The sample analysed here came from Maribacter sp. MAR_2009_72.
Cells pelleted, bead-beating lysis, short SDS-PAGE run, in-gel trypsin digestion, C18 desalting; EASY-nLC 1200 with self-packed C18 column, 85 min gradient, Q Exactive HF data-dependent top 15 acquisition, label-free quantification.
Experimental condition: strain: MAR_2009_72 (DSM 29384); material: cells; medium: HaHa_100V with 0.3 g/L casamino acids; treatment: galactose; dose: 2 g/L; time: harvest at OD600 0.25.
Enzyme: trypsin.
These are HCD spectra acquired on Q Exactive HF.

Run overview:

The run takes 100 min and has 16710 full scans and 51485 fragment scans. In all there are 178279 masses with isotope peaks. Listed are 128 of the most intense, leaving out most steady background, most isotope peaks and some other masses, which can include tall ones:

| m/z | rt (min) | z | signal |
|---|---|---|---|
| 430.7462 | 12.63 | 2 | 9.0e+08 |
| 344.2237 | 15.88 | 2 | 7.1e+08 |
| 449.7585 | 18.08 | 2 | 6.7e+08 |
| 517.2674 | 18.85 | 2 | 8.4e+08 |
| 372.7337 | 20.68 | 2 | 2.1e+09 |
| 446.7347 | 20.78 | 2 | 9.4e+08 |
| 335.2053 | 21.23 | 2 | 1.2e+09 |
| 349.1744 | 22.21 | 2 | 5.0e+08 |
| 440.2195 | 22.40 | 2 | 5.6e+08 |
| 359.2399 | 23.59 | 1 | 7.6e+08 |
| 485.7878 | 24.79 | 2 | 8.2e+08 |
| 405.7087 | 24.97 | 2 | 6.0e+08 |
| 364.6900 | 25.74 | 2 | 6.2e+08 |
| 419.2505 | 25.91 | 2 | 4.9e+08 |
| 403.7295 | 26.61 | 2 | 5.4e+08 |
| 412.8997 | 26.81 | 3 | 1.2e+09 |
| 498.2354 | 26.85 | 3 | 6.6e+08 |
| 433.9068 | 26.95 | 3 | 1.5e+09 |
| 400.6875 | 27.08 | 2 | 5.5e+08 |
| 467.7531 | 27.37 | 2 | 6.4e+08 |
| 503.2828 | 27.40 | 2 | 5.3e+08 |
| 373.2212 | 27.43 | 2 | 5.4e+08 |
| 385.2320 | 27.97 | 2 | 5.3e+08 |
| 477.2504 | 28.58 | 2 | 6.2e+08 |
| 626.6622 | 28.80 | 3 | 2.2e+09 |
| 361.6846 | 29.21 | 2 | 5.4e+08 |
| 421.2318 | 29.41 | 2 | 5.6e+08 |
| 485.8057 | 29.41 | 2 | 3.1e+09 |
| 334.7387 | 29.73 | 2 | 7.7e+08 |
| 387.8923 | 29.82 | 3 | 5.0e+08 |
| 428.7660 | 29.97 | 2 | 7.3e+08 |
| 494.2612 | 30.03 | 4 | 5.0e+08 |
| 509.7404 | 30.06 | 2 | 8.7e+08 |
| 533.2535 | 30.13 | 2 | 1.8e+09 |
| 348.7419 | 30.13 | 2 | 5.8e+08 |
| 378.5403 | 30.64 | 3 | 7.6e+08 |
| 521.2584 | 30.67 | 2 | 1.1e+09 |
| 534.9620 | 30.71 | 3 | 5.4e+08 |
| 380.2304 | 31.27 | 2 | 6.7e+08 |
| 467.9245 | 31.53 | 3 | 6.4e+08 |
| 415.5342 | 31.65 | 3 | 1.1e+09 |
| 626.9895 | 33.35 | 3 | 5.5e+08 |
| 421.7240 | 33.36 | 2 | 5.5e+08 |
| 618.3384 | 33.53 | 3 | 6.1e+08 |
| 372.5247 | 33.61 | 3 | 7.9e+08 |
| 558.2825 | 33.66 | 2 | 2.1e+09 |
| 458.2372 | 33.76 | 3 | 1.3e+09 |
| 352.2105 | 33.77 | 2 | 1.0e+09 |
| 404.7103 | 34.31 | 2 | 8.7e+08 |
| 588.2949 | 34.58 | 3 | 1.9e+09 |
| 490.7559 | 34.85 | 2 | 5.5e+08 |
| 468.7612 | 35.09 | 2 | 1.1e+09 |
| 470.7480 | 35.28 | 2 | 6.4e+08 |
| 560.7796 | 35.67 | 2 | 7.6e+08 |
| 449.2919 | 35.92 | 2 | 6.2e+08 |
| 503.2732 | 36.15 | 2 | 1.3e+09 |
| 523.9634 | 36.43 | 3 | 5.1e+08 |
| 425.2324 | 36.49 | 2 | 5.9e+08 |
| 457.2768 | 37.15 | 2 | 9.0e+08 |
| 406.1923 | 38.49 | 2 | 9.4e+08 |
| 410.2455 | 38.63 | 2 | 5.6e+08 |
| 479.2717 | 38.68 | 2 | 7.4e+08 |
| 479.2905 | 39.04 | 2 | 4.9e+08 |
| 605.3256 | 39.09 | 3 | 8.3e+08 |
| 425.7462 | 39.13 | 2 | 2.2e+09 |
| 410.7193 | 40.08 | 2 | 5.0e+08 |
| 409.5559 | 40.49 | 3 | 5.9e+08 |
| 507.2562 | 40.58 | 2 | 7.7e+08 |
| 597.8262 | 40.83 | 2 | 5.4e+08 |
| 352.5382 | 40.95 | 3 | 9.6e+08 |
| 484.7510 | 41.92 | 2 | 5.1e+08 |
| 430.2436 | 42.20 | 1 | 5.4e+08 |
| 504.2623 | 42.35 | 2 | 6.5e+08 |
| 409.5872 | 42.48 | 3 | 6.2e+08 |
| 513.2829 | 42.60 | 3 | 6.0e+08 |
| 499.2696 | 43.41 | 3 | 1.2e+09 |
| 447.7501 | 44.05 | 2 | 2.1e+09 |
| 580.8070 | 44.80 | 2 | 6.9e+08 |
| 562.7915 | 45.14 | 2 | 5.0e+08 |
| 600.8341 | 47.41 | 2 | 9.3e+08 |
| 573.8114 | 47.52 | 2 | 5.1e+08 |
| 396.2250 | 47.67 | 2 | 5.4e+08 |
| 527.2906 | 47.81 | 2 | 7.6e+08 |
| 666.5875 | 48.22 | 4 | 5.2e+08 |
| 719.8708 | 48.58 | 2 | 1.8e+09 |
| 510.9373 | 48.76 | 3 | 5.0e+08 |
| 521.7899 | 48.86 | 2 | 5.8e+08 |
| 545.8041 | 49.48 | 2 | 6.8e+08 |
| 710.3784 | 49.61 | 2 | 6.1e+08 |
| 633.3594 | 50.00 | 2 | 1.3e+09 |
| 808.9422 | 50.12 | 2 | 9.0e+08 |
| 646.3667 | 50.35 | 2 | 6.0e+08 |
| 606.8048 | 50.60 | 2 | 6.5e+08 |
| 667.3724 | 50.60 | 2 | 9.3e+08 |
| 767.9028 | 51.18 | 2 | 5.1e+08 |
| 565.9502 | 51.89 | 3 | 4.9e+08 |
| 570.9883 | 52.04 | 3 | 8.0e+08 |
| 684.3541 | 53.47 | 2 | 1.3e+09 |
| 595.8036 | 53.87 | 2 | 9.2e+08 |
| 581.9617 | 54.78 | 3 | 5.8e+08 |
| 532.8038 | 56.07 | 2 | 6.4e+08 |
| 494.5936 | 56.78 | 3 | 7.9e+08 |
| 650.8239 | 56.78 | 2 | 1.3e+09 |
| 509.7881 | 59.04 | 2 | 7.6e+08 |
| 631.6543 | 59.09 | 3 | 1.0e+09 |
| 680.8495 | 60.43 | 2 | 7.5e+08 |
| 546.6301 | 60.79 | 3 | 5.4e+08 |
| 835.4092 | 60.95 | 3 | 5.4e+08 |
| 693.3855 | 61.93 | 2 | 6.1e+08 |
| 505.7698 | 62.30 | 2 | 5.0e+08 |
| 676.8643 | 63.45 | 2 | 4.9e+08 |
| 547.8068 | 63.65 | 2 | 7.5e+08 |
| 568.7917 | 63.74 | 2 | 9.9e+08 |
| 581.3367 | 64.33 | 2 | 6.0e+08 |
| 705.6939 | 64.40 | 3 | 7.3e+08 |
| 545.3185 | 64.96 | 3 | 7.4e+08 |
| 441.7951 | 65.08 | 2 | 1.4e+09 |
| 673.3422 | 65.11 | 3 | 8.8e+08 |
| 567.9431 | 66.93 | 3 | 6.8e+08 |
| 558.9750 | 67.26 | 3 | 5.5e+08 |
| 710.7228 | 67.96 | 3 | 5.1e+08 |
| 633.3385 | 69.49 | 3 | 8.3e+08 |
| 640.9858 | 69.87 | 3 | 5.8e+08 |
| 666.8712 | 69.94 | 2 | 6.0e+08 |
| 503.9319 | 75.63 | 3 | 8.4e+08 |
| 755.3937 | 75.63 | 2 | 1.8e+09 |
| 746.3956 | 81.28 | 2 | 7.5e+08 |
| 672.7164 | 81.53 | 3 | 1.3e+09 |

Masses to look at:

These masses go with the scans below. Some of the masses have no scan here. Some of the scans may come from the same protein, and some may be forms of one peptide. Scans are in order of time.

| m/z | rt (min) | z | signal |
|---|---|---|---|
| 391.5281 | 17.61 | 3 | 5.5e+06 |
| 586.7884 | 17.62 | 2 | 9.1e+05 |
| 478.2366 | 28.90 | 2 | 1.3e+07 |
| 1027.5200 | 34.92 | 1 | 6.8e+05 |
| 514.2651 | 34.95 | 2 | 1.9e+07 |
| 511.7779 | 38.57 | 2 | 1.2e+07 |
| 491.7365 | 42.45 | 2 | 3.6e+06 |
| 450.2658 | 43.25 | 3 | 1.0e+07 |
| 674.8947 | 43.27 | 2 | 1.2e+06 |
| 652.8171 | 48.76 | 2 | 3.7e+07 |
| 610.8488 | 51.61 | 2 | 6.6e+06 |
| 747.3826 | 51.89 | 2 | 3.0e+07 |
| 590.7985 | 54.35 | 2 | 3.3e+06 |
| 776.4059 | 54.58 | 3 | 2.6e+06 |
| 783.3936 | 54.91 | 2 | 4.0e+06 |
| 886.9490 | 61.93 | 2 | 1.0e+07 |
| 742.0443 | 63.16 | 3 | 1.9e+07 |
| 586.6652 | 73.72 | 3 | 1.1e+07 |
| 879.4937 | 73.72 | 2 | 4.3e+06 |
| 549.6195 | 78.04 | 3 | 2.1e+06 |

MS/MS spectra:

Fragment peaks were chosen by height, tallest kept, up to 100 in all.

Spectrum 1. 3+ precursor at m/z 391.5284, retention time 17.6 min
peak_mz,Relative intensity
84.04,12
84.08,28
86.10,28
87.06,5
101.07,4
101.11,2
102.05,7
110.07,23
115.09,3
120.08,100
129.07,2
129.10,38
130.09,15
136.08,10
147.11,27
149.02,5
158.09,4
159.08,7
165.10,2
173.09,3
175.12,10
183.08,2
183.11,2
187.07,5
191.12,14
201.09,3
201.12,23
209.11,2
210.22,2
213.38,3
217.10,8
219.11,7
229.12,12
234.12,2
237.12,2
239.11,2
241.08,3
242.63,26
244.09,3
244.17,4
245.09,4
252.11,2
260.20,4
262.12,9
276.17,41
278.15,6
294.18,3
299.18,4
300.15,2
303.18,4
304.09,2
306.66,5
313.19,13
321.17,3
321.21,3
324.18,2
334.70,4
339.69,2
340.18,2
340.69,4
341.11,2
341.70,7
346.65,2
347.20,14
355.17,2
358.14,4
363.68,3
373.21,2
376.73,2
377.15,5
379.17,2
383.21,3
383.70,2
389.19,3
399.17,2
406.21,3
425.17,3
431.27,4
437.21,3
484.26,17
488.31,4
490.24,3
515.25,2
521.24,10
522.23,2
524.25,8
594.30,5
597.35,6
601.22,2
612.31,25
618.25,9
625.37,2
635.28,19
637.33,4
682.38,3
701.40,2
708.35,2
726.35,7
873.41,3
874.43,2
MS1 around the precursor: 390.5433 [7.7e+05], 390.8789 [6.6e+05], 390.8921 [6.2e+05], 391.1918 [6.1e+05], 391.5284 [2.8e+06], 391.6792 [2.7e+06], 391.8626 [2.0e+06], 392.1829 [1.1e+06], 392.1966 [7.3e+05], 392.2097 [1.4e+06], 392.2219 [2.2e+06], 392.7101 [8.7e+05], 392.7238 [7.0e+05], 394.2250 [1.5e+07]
Sequences that fit: {"VEAFNPGHSSK": "firm"}
Fragment ions: 84.04 (immonium E-H2O), 84.08 (immonium K-NH3), 87.06 (immonium N), 101.11 (immonium K), 102.05 (immonium E), 110.07 (immonium H), 120.08 (immonium F), 129.10 (y1-H2O), 130.09 (y1-NH3), 147.11 (y1), 201.12 (a2), 229.12 (b2), 300.15 (b3), 306.66 (y6++), 321.17 (y3), 355.17 (y7-NH3++), 363.68 (y7++), 379.17 (internal PGHS), 437.21 (y8++), 515.25 (y5), 594.30 (y6-H2O), 612.31 (y6), 708.35 (y7-H2O), 726.35 (y7)

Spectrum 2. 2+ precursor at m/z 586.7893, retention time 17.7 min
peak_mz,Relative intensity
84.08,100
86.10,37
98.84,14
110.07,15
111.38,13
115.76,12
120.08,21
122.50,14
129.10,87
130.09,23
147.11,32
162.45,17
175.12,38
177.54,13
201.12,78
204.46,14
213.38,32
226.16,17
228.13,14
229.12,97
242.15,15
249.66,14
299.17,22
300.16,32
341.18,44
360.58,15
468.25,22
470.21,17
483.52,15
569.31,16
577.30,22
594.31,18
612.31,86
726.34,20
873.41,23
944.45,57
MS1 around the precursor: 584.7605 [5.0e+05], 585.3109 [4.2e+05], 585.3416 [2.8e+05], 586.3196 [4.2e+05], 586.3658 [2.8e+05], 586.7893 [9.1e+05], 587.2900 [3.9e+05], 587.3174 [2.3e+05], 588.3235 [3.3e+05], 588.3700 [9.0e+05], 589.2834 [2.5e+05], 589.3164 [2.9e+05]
The same neutral mass as scan 1, at another charge and at about the same time. Recurring here: that scan's b2, b3, y1, y6 and y7.
Sequences that fit: {"VEAFNPGHSSK": "firm"}
Fragment ions: 84.08 (immonium K-NH3), 110.07 (immonium H), 120.08 (immonium F), 129.10 (y1-H2O), 130.09 (y1-NH3), 147.11 (y1), 201.12 (a2), 229.12 (b2), 300.16 (b3), 470.21 (b9++), 594.31 (y6-H2O), 612.31 (y6), 726.34 (y7), 873.41 (y8), 944.45 (y9)

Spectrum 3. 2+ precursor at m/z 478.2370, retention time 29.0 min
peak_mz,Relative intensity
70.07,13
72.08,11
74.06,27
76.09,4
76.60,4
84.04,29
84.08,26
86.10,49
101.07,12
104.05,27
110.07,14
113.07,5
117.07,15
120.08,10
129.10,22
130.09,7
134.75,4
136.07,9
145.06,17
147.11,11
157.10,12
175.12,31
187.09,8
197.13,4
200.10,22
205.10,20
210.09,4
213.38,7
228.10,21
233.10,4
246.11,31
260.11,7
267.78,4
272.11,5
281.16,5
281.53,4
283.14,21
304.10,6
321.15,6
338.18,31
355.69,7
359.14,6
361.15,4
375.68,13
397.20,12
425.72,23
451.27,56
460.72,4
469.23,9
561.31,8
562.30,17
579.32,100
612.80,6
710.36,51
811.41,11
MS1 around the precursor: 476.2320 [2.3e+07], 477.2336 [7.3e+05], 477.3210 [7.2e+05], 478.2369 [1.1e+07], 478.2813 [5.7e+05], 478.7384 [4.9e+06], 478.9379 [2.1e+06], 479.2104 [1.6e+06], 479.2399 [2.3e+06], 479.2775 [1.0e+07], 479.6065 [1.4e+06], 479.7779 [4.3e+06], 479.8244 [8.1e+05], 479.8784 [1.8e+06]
Sequences that fit: {"SGTMQLYR": "firm"}
Fragment ions: 74.06 (immonium T), 84.04 (immonium Q-NH3), 86.10 (immonium L/I), 101.07 (immonium Q), 104.05 (immonium M), 117.07 (a2), 136.07 (immonium Y), 145.06 (b2), 175.12 (y1), 205.10 (internal TM-CO), 228.10 (b3-H2O), 233.10 (internal TM), 246.11 (b3), 260.11 (internal MQ), 321.15 (y2-NH3), 338.18 (y2), 355.69 (y5++), 359.14 (b4-H2O), 361.15 (internal TMQ), 397.20 (y6-H2O++), 425.72 (y7-H2O++), 451.27 (y3), 469.23 (p-H2O++), 561.31 (y4-H2O), 562.30 (y4-NH3), 579.32 (y4), 710.36 (y5), 811.41 (y6)

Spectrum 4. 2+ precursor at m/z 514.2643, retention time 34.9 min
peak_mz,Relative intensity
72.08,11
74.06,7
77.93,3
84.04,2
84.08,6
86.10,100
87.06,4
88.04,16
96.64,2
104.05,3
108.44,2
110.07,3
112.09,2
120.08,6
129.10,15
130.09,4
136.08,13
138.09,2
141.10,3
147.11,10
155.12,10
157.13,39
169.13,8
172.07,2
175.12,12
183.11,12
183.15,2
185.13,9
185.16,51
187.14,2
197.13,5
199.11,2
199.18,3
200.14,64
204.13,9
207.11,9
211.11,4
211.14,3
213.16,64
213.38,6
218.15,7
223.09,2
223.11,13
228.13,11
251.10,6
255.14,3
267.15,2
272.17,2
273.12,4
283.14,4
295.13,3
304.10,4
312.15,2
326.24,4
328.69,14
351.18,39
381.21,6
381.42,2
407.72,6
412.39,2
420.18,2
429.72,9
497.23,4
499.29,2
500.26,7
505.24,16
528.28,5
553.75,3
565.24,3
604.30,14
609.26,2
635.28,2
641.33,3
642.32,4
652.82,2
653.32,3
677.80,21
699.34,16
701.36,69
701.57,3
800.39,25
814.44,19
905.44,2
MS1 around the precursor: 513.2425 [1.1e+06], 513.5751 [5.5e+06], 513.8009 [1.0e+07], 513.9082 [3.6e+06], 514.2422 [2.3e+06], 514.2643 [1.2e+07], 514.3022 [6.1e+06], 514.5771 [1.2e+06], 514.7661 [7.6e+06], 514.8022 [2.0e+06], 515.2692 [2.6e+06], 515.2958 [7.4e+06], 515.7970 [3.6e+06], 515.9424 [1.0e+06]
Sequences that fit: {"NLTGNFYAK": "firm"}
Fragment ions: 74.06 (immonium T), 84.08 (immonium K-NH3), 86.10 (immonium L/I), 87.06 (a1), 120.08 (immonium F), 129.10 (y1-H2O), 130.09 (y1-NH3), 136.08 (immonium Y), 147.11 (y1), 200.14 (a2), 211.11 (b2-NH3), 218.15 (y2), 228.13 (b2), 273.12 (internal TGN), 312.15 (b3-NH3), 381.21 (y3), 420.18 (internal TGNF), 528.28 (y4), 642.32 (y5), 699.34 (y6), 800.39 (y7)

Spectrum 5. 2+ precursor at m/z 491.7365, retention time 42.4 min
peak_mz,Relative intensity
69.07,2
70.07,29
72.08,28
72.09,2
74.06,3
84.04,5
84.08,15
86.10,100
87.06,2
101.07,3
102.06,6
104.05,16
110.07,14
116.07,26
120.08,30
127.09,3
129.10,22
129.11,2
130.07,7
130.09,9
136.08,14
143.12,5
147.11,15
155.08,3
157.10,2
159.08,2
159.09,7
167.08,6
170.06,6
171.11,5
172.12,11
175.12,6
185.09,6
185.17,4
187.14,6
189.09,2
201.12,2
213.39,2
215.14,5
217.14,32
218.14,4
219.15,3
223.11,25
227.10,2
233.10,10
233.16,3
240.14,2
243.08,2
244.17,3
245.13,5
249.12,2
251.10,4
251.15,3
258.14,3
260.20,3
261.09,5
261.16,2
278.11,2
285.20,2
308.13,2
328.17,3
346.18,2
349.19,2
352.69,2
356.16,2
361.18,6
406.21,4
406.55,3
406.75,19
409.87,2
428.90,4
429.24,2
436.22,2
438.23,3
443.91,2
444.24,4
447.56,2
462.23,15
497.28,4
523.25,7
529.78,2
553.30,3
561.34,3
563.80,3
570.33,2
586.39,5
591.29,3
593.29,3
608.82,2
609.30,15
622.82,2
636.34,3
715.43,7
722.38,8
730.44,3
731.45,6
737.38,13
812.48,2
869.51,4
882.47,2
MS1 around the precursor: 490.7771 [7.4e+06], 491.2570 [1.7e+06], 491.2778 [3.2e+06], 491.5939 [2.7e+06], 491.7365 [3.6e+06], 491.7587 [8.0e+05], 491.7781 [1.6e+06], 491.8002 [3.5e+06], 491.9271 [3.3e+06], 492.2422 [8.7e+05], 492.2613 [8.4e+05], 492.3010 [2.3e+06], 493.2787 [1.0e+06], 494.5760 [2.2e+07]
Sequences that fit: {"EMLFTGER": "good"}
Fragment ions: 74.06 (immonium T), 84.04 (immonium E-H2O), 86.10 (immonium L/I), 102.06 (a1), 104.05 (immonium M), 120.08 (immonium F), 129.11 (immonium R), 175.12 (y1), 223.11 (y4-NH3++), 233.10 (a2), 243.08 (b2-H2O), 261.09 (b2), 346.18 (a3), 352.69 (y6-H2O++), 356.16 (b3-H2O), 361.18 (y3), 462.23 (y4), 591.29 (y5-H2O), 609.30 (y5), 722.38 (y6)
Probably mixed in: MLTLSSMAK, 2+, precursor 491.26. Ions: 147.11 (y1), 245.13 (b2), 349.19 (y3), 436.22 (y4), 523.25 (y5), 636.34 (y6), 737.38 (y7)

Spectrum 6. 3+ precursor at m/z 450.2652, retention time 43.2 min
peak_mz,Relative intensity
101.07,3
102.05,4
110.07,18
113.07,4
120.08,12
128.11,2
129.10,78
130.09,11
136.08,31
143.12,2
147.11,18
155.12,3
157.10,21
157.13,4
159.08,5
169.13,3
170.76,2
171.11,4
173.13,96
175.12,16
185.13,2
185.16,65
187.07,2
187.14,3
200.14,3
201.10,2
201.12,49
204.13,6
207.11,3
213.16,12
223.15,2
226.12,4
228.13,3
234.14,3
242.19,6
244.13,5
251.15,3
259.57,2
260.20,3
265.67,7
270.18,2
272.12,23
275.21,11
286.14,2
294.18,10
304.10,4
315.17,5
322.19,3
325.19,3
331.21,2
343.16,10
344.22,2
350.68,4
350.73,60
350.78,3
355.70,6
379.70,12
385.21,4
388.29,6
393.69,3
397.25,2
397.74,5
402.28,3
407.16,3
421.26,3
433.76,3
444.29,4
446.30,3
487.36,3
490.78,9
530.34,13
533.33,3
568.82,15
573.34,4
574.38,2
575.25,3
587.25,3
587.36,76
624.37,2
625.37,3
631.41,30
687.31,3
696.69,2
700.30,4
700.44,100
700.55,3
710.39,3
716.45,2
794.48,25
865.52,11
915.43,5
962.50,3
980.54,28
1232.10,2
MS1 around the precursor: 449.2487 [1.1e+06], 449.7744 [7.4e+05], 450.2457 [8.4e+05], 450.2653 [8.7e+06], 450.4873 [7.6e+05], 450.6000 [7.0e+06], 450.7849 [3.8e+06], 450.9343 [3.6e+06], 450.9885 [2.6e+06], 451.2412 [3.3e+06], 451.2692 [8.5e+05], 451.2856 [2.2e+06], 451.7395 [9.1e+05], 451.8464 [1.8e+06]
Sequences that fit: {"VIGVDAYGSVLKK": "firm"}
Fragment ions: 129.10 (y1-H2O), 130.09 (y1-NH3), 136.08 (immonium Y), 147.11 (y1), 185.16 (a2), 213.16 (b2), 226.12 (internal GSV-H2O), 242.19 (a3), 244.13 (internal GSV), 270.18 (b3), 272.12 (internal GVD), 275.21 (y2), 286.14 (internal VDA), 343.16 (internal GVDA), 388.29 (y3), 397.74 (y7++), 407.16 (internal DAYG), 487.36 (y4), 490.78 (y9++), 568.82 (y11++), 625.37 (y12++), 631.41 (y6), 794.48 (y7), 865.52 (y8), 980.54 (y9)

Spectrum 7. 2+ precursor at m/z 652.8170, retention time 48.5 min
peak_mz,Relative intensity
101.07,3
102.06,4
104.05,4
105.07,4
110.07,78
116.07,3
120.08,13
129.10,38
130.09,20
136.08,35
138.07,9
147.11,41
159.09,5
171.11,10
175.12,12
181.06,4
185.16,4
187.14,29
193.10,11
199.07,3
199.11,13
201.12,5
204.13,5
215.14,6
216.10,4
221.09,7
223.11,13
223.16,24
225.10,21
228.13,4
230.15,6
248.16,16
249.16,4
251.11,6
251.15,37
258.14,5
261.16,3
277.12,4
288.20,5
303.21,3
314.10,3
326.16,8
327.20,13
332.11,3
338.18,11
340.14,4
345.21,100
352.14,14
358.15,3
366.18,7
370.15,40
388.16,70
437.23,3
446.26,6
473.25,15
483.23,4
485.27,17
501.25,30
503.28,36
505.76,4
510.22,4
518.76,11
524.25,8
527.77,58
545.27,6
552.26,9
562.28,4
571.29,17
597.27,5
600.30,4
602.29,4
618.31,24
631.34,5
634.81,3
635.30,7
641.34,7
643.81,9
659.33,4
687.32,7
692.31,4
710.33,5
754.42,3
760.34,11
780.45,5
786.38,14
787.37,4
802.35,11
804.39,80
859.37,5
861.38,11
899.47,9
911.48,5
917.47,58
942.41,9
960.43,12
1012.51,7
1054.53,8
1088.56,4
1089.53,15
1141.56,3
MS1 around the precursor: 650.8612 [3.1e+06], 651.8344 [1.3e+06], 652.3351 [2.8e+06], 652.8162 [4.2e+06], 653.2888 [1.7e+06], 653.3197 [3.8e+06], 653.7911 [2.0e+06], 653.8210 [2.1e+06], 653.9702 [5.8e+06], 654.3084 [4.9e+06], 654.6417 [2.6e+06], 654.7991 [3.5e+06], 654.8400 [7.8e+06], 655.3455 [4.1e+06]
Sequences that fit: {"YSHLWDGTPTK": "firm"}
Fragment ions: 110.07 (immonium H), 129.10 (y1-H2O), 130.09 (y1-NH3), 136.08 (immonium Y), 147.11 (y1), 159.09 (immonium W), 171.11 (internal TP-CO), 199.11 (internal TP), 223.11 (a2), 223.16 (internal HL-CO), 225.10 (internal SH), 230.15 (y2-H2O), 248.16 (y2), 251.15 (internal HL), 327.20 (y3-H2O), 338.18 (internal SHL), 345.21 (y3), 370.15 (b3-H2O), 388.16 (b3), 437.23 (internal HLW), 446.26 (y4), 473.25 (a4), 483.23 (b4-H2O), 485.27 (y5-H2O), 501.25 (b4), 503.28 (y5), 518.76 (y9-H2O++), 527.77 (y9++), 552.26 (internal HLWD), 562.28 (y10-H2O++), 571.29 (y10++), 600.30 (y6-H2O), 618.31 (y6), 643.81 (p-H2O++), 659.33 (a5), 687.32 (b5), 786.38 (y7-H2O), 802.35 (b6), 804.39 (y7), 859.37 (b7), 899.47 (y8-H2O), 917.47 (y8), 942.41 (b8-H2O), 960.43 (b8), 1054.53 (y9), 1141.56 (y10)

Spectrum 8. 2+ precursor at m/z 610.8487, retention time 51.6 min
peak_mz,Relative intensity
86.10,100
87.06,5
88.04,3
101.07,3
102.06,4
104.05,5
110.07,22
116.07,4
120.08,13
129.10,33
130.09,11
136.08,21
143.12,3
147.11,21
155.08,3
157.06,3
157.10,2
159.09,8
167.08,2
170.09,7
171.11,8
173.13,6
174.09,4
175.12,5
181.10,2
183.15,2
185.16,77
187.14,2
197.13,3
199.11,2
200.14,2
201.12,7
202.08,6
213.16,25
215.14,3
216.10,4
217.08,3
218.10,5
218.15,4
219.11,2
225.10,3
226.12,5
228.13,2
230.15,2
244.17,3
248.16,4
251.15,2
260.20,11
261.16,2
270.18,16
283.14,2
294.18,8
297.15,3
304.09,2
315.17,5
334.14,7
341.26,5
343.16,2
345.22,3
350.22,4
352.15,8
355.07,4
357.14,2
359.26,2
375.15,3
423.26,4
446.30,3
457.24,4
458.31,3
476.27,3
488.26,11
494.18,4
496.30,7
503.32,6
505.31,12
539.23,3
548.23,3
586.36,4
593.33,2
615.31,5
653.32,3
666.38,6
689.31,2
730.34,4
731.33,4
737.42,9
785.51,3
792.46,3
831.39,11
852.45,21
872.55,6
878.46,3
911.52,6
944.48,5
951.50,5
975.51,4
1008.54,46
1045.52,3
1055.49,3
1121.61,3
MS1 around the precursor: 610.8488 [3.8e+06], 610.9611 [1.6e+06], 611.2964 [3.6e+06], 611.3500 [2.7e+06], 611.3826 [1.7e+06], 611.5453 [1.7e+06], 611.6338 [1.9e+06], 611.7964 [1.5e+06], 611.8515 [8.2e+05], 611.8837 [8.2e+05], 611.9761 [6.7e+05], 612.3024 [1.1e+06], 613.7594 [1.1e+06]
Against scan 6, this peptide measures about 128.09 Da lighter. The peaks in common include scan 6's b2, b3 and y1. Shifted by that mass: scan 6's y3 to 260.20 (y2 here), y4 to 359.26 (y3 here), y6 to 503.32 (y5 here), y7 to 666.38 (y6 here), y8 to 737.42 (y7 here).
Sequences that fit: {"VIGVDAYGSVLK": "firm"}
Fragment ions: 86.10 (immonium L/I), 88.04 (immonium D), 129.10 (y1-H2O), 130.09 (y1-NH3), 136.08 (immonium Y), 143.12 (internal IG-CO), 147.11 (y1), 157.10 (internal GV), 171.11 (internal IG), 185.16 (a2), 213.16 (b2), 260.20 (y2), 270.18 (b3), 343.16 (internal GVDA), 359.26 (y3), 446.30 (y4), 503.32 (y5), 666.38 (y6), 737.42 (y7), 852.45 (y8), 1008.54 (y10)

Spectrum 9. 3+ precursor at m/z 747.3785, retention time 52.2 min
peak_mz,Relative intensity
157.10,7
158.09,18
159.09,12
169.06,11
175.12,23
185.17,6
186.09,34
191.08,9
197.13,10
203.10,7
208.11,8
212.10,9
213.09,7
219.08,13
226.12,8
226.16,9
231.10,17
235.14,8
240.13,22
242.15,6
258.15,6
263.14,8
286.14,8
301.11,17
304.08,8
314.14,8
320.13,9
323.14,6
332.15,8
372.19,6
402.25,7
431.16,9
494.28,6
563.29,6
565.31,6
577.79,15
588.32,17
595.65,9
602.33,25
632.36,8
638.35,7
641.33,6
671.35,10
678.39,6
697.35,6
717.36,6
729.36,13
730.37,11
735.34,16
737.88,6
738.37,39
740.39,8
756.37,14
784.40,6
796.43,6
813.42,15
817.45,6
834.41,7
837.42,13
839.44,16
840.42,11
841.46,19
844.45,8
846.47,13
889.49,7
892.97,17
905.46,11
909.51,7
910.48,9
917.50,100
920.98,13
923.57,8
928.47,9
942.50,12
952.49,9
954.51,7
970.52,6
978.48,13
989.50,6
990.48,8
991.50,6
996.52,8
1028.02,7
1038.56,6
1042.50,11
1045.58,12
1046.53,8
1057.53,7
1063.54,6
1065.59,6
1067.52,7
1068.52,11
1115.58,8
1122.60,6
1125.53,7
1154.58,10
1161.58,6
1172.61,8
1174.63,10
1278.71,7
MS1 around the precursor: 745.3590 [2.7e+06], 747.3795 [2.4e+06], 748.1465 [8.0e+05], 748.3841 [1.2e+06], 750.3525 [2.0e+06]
Sequences that fit: {"NADVYPTHGLGPIAVM(ox)ADINR": "firm"}
Fragment ions: 158.09 (a2), 169.06 (b2-NH3), 175.12 (y1), 186.09 (b2), 286.14 (internal ADV), 301.11 (b3), 402.25 (y3), 563.29 (internal PTHGLG), 577.79 (y11-H2O++), 588.32 (y5), 671.35 (y6-CH4SO), 735.34 (y6), 740.39 (y14++), 834.41 (y7), 839.44 (y16++), 841.46 (y8-CH4SO), 905.46 (y8), 920.98 (y17++), 970.52 (y18++), 1028.02 (y19++), 1063.54 (y20++), 1068.52 (b10), 1115.58 (y10), 1125.53 (b11), 1154.58 (y11-H2O), 1172.61 (y11), 1278.71 (y13-CH4SO)

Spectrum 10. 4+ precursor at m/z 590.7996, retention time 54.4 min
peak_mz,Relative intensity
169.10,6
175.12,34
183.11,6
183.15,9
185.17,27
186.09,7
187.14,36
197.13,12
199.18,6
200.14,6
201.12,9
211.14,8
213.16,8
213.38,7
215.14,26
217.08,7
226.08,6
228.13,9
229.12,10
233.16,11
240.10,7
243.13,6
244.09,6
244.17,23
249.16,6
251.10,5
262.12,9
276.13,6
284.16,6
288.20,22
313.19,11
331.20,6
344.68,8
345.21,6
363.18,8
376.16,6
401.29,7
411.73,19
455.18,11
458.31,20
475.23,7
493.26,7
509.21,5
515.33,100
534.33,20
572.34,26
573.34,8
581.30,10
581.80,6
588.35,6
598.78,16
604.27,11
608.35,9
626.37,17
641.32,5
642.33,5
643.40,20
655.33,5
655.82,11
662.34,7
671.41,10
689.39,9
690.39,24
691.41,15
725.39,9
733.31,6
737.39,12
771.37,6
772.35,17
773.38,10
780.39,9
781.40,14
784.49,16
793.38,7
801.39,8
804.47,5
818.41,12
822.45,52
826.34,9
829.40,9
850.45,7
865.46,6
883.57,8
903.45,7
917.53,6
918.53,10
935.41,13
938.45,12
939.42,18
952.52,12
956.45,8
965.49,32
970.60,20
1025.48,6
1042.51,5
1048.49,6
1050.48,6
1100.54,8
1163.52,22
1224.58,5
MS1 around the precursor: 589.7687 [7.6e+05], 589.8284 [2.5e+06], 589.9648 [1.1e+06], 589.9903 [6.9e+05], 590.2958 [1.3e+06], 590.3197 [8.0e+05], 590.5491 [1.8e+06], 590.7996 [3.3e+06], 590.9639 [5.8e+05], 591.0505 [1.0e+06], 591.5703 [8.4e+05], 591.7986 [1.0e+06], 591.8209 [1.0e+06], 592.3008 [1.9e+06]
Sequences that fit: {"MWHQQDLKEIYNEQGGLLR isolated at M+2": "firm"}
Fragment ions: 175.12 (y1), 228.13 (internal GGL), 288.20 (y2), 401.29 (y3), 455.18 (b3), 458.31 (y4), 509.21 (internal HQQD), 515.33 (y5), 598.78 (b9++), 626.37 (y6-NH3), 643.40 (y6), 655.33 (b10++), 655.82 (b10++ isotope), 826.34 (b6), 939.42 (b7), 1050.48 (b8-NH3)

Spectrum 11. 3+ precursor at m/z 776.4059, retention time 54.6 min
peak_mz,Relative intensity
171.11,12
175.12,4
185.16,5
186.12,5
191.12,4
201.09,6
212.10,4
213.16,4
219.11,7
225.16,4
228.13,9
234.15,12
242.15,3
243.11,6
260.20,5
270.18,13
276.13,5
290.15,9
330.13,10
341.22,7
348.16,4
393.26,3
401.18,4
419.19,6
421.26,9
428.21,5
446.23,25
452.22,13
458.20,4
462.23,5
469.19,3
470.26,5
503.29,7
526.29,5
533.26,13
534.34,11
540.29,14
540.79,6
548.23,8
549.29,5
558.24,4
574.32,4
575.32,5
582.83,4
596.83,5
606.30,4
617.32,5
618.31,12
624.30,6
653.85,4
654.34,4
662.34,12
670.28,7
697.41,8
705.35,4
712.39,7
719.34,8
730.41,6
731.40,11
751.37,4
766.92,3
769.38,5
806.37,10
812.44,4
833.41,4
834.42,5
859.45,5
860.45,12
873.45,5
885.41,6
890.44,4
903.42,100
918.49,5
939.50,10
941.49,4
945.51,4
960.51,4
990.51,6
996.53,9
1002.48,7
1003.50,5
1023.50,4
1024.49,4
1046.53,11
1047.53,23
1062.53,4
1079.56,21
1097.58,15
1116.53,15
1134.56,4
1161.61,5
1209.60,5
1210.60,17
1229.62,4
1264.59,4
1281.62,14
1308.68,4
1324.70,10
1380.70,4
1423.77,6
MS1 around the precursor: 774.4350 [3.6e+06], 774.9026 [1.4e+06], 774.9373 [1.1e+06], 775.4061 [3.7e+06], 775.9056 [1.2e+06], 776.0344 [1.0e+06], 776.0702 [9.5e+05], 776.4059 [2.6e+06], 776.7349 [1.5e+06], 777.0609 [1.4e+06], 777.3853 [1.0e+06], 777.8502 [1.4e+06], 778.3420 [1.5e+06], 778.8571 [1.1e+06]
Sequences that fit: {"VLAHIYGGQGTINVPSWSPDSK isolated at M+1": "firm"}
Fragment ions: 185.16 (a2), 213.16 (b2), 228.13 (internal IN), 234.15 (y2), 243.11 (internal GGQ), 393.26 (a4), 421.26 (b4), 428.21 (y4-H2O), 446.23 (y4), 452.22 (y8++), 458.20 (internal PSWS), 470.26 (b9++), 533.26 (y5), 534.34 (b5), 540.29 (b11-H2O++), 540.79 (b11-NH3++), 549.29 (b11++), 596.83 (b12-H2O++), 653.85 (b13-H2O++), 654.34 (b13-NH3++), 670.28 (internal PSWSPD), 697.41 (b6), 705.35 (y20+++), 712.39 (b14++), 719.34 (y6), 806.37 (y7), 885.41 (y8-H2O), 903.42 (y8), 939.50 (b9), 996.53 (b10), 1002.48 (y9), 1079.56 (b11-H2O), 1097.58 (b11), 1116.53 (y10), 1229.62 (y11), 1324.70 (b13), 1423.77 (b14)

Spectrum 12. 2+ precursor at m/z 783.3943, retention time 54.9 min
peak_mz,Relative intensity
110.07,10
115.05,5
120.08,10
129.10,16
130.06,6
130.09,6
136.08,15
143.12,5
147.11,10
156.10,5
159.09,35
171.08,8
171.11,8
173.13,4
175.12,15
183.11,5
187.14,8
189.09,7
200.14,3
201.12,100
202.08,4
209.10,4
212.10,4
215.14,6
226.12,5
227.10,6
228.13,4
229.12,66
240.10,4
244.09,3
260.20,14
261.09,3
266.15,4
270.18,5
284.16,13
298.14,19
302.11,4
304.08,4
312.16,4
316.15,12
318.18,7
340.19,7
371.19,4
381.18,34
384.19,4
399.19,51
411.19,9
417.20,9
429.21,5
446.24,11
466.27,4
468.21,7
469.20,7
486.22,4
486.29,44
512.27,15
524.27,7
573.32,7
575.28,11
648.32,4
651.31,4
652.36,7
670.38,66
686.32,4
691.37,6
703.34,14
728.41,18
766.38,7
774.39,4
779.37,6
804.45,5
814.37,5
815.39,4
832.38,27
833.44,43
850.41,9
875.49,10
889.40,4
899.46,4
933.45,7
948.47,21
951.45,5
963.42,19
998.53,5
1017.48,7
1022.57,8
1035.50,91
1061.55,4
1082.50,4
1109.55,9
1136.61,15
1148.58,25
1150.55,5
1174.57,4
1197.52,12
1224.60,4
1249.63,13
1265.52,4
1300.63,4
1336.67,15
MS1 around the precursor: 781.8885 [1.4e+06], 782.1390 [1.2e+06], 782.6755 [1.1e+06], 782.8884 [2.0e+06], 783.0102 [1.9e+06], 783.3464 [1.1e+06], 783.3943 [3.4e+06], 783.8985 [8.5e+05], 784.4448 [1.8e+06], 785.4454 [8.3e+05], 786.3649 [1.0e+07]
Sequences that fit: {"DISTISDYPSPELK isolated at M+1": "firm"}
Fragment ions: 129.10 (y1-H2O), 130.09 (y1-NH3), 136.08 (immonium Y), 147.11 (y1), 171.08 (internal ST-H2O), 187.14 (internal TI-CO), 189.09 (internal ST), 201.12 (a2), 215.14 (internal TI), 227.10 (internal PE), 229.12 (b2), 260.20 (y2), 298.14 (b3-H2O), 316.15 (b3), 340.19 (internal PEL), 399.19 (b4-H2O), 411.19 (internal PSPE), 417.20 (b4), 486.29 (y4), 512.27 (b5-H2O), 524.27 (internal PSPEL), 573.32 (y5), 652.36 (y6-H2O), 670.38 (y6), 833.44 (y7), 948.47 (y8), 1017.48 (y9-H2O), 1035.50 (y9), 1148.58 (y10), 1249.63 (y11), 1336.67 (y12)

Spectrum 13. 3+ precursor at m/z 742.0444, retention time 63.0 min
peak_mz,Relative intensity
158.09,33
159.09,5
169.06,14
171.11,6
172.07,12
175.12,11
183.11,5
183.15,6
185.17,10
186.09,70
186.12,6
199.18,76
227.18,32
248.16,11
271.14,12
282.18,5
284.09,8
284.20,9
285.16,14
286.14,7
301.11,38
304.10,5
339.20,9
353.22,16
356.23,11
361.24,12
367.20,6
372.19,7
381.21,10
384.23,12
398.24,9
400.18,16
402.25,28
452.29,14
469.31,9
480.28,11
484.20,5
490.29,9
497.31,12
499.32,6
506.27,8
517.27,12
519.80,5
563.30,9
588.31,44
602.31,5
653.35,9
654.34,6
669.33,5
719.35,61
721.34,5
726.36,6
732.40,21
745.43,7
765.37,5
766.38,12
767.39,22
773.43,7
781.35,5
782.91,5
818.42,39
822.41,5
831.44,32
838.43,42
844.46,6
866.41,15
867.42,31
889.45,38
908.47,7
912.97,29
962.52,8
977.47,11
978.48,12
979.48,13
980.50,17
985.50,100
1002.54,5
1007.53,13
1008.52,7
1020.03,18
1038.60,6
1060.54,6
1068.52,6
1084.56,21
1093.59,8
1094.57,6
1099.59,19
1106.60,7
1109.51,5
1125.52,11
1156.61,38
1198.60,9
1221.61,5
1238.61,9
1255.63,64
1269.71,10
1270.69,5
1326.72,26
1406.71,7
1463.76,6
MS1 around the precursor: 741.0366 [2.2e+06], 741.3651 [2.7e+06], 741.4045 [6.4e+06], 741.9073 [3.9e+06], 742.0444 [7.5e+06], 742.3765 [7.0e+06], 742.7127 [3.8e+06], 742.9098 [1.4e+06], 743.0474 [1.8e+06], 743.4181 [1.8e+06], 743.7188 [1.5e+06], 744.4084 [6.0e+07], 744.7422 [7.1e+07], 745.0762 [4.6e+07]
Against scan 9, this peptide measures about 16.00 Da lighter. Recurring here: scan 9's b2, b3, b10, b11, y1, y3 and y5. Moved by the same mass: that scan's y6 to 719.35, y7 to 818.42, y8 to 889.45, y10 to 1099.59, y11 to 1156.61.
Sequences that fit: {"NADVYPTHGLGPIAVMADINR": "firm"}
Fragment ions: 158.09 (a2), 169.06 (b2-NH3), 171.11 (internal GL), 175.12 (y1), 186.09 (b2), 282.18 (internal PIA), 284.09 (b3-NH3), 284.20 (internal IAV), 286.14 (y5-NH3++), 301.11 (b3), 339.20 (internal GPIA), 372.19 (a4), 400.18 (b4), 402.25 (y3), 506.27 (internal PTHGL), 517.27 (y4), 588.31 (y5), 719.35 (y6), 732.40 (y14++), 782.91 (y15++), 818.42 (y7), 831.44 (y16++), 889.45 (y8), 912.97 (y17++), 962.52 (y18++), 1002.54 (y9), 1020.03 (y19++), 1068.52 (b10), 1099.59 (y10), 1125.52 (b11), 1156.61 (y11), 1269.71 (y12), 1326.72 (y13), 1406.71 (b14), 1463.76 (y14)

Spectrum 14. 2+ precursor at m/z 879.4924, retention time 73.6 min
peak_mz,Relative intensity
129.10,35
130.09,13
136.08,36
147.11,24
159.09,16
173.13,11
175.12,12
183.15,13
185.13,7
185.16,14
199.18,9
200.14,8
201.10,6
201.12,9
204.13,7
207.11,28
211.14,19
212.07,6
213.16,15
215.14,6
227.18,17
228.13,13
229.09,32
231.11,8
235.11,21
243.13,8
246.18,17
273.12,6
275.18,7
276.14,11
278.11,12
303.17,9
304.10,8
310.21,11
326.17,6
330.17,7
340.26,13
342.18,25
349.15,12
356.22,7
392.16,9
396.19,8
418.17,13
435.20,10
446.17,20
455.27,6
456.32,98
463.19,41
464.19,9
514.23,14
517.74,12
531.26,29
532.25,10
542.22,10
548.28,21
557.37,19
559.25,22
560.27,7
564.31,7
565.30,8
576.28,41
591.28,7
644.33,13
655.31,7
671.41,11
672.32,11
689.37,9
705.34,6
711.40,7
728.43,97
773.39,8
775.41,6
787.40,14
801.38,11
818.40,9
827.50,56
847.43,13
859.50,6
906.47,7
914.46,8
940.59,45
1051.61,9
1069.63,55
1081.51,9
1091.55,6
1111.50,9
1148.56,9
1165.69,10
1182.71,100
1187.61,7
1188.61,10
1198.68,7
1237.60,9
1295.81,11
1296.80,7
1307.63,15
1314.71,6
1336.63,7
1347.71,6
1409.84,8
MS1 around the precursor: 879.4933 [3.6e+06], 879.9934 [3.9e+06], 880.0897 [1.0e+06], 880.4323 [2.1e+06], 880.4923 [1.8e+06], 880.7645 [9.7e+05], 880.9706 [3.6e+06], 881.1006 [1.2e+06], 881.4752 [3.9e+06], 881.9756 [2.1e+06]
Sequences that fit: {"AYNNILELVGNTPLVK": "firm"}
Fragment ions: 129.10 (y1-H2O), 130.09 (y1-NH3), 136.08 (immonium Y), 147.11 (y1), 183.15 (internal PL-CO), 185.16 (internal LV-CO), 199.18 (internal IL-CO), 200.14 (internal NI-CO), 201.10 (internal NN-CO), 207.11 (a2), 211.14 (internal PL), 213.16 (internal LV), 215.14 (internal LE-CO), 227.18 (internal IL), 228.13 (internal NI), 229.09 (internal NN), 235.11 (b2), 243.13 (internal LE), 246.18 (y2), 273.12 (internal GNT), 278.11 (internal YN), 310.21 (internal PLV), 342.18 (internal NNI), 349.15 (b3), 356.22 (internal ILE), 392.16 (internal YNN), 435.20 (a4), 446.17 (b4-NH3), 455.27 (internal NNIL), 456.32 (y4), 463.19 (b4), 548.28 (a5), 557.37 (y5), 559.25 (b5-NH3), 576.28 (b5), 671.41 (y6), 711.40 (y7-NH3), 728.43 (y7), 801.38 (b7-NH3), 818.40 (b7), 827.50 (y8), 914.46 (b8-NH3), 940.59 (y9), 1051.61 (y10-H2O), 1069.63 (y10), 1165.69 (y11-NH3), 1182.71 (y11), 1409.84 (y13)

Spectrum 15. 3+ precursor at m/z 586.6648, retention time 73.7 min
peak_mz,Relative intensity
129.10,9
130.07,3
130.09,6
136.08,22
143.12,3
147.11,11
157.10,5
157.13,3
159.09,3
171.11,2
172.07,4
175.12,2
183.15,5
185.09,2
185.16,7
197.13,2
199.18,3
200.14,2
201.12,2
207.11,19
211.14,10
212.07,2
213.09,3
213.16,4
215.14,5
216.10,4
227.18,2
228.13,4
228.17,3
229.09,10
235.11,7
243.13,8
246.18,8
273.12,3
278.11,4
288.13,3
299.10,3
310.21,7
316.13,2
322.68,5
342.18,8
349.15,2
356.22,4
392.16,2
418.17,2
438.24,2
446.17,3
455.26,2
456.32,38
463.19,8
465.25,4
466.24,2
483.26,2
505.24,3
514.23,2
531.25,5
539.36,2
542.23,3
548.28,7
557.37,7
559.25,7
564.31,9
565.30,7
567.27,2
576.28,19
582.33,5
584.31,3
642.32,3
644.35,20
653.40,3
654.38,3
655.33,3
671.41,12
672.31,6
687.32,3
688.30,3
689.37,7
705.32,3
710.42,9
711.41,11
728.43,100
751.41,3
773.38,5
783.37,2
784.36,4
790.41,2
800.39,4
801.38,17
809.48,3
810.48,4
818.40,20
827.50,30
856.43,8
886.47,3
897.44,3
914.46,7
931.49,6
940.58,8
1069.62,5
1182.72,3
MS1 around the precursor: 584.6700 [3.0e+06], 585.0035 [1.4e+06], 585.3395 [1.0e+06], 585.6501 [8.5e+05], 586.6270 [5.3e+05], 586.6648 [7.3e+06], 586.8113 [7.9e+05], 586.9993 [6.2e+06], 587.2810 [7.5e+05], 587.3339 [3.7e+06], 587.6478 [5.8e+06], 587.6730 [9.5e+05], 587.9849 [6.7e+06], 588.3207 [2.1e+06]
Same neutral mass as scan 14, in a different charge state and at about the same time. Recurring here: scan 14's y4, y5, y6, y7, y8, y9, y10 and y11.
Sequences that fit: {"AYNNILELVGNTPLVK": "firm"}
Fragment ions: 129.10 (y1-H2O), 130.09 (y1-NH3), 136.08 (immonium Y), 147.11 (y1), 157.10 (internal VG), 172.07 (internal GN), 183.15 (internal PL-CO), 185.16 (internal LV-CO), 199.18 (internal IL-CO), 200.14 (internal NI-CO), 207.11 (a2), 211.14 (internal PL), 213.16 (internal LV), 215.14 (internal LE-CO), 227.18 (internal IL), 228.13 (internal NI), 228.17 (y2-H2O), 229.09 (internal NN), 235.11 (b2), 243.13 (internal LE), 246.18 (y2), 273.12 (internal GNT), 278.11 (internal YN), 310.21 (internal PLV), 342.18 (internal NNI), 349.15 (b3), 356.22 (internal ILE), 392.16 (internal YNN), 446.17 (b4-NH3), 455.26 (internal NNIL), 456.32 (y4), 463.19 (b4), 505.24 (internal YNNI), 539.36 (y5-H2O), 548.28 (a5), 557.37 (y5), 559.25 (b5-NH3), 576.28 (b5), 653.40 (y6-H2O), 654.38 (y6-NH3), 671.41 (y6), 710.42 (y7-H2O), 711.41 (y7-NH3), 728.43 (y7), 790.41 (a7), 801.38 (b7-NH3), 809.48 (y8-H2O), 810.48 (y8-NH3), 818.40 (b7), 827.50 (y8), 914.46 (b8-NH3), 931.49 (b8), 940.58 (y9), 1069.62 (y10), 1182.72 (y11)

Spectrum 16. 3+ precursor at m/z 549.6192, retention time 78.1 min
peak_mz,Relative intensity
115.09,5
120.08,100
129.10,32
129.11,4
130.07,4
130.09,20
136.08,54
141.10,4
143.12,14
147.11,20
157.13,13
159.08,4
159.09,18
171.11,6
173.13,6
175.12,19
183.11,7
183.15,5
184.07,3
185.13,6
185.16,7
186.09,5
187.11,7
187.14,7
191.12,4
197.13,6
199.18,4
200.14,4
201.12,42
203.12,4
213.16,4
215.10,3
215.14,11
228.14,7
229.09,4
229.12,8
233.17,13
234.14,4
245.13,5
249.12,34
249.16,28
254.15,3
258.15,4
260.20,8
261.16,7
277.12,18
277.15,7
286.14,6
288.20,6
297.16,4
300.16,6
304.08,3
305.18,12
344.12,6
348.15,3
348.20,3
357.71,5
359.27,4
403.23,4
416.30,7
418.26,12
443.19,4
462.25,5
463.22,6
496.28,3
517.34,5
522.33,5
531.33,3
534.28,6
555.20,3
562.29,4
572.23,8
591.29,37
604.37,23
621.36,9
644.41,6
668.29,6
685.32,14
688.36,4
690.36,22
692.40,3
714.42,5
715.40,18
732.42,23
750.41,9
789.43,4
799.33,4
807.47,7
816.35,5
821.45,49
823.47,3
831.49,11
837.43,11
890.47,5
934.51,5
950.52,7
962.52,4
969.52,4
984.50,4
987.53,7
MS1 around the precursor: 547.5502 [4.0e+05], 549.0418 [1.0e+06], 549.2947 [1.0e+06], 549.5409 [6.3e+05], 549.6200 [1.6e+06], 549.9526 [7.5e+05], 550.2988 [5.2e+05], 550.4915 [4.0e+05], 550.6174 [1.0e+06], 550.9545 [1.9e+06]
Sequences that fit: no confident match

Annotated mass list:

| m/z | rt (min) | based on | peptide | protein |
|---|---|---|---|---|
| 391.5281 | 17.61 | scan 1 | VEAFNPGHSSK | Cystathionine beta-synthase (A0A1H4QP09) |
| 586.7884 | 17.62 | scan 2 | VEAFNPGHSSK | Cystathionine beta-synthase (A0A1H4QP09) |
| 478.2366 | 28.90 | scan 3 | SGTMQLYR | WD40-like Beta Propeller Repeat (A0ABY0UB05) |
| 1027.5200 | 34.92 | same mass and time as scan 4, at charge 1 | NLTGNFYAK | Cystathionine beta-synthase (A0A1H4QP09) |
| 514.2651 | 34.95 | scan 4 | NLTGNFYAK | Cystathionine beta-synthase (A0A1H4QP09) |
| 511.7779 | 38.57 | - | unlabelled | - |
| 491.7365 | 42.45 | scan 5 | EMLFTGER | WD40-like Beta Propeller Repeat (A0ABY0UB05) |
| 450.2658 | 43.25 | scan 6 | VIGVDAYGSVLKK | Cystathionine beta-synthase (A0A1H4QP09) |
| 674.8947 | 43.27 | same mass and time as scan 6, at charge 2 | VIGVDAYGSVLKK | Cystathionine beta-synthase (A0A1H4QP09) |
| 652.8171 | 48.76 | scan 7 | YSHLWDGTPTK | - |
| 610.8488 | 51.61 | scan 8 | VIGVDAYGSVLK | Cystathionine beta-synthase (A0A1H4QP09) |
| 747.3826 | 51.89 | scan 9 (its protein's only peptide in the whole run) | NADVYPTHGLGPIAVM(ox)ADINR | Glycosyl hydrolase (A0A223V1U2) (rests on one peptide) |
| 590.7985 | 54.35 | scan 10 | MWHQQDLKEIYNEQGGLLR isolated at M+2 | - |
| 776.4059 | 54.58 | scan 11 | VLAHIYGGQGTINVPSWSPDSK isolated at M+1 | WD40-like Beta Propeller Repeat (A0ABY0UB05) |
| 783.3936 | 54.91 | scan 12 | DISTISDYPSPELK isolated at M+1 | - |
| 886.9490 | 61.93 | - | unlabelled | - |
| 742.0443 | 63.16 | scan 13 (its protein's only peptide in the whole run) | NADVYPTHGLGPIAVMADINR | Glycosyl hydrolase (A0A223V1U2) (rests on one peptide) |
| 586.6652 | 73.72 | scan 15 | AYNNILELVGNTPLVK | Cystathionine beta-synthase (A0A1H4QP09) |
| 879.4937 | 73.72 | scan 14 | AYNNILELVGNTPLVK | Cystathionine beta-synthase (A0A1H4QP09) |
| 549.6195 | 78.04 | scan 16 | unlabelled | - |

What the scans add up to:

- Scans 1, 2, 4, 6, 8, 14 and 15: 5 peptides of Cystathionine beta-synthase (SAMN05192540_2633, A0A1H4QP09, Maribacter dokdonensis). These scans cover residues 7-22, 29-48 and 206-218 of its 346 residues.
- Scans 3, 5 and 11: 3 peptides of WD40-like Beta Propeller Repeat (SAMN05192545_1267, A0ABY0UB05, Maribacter dokdonensis). These scans cover residues 347-354, 399-406 and 470-491 of its 502 residues.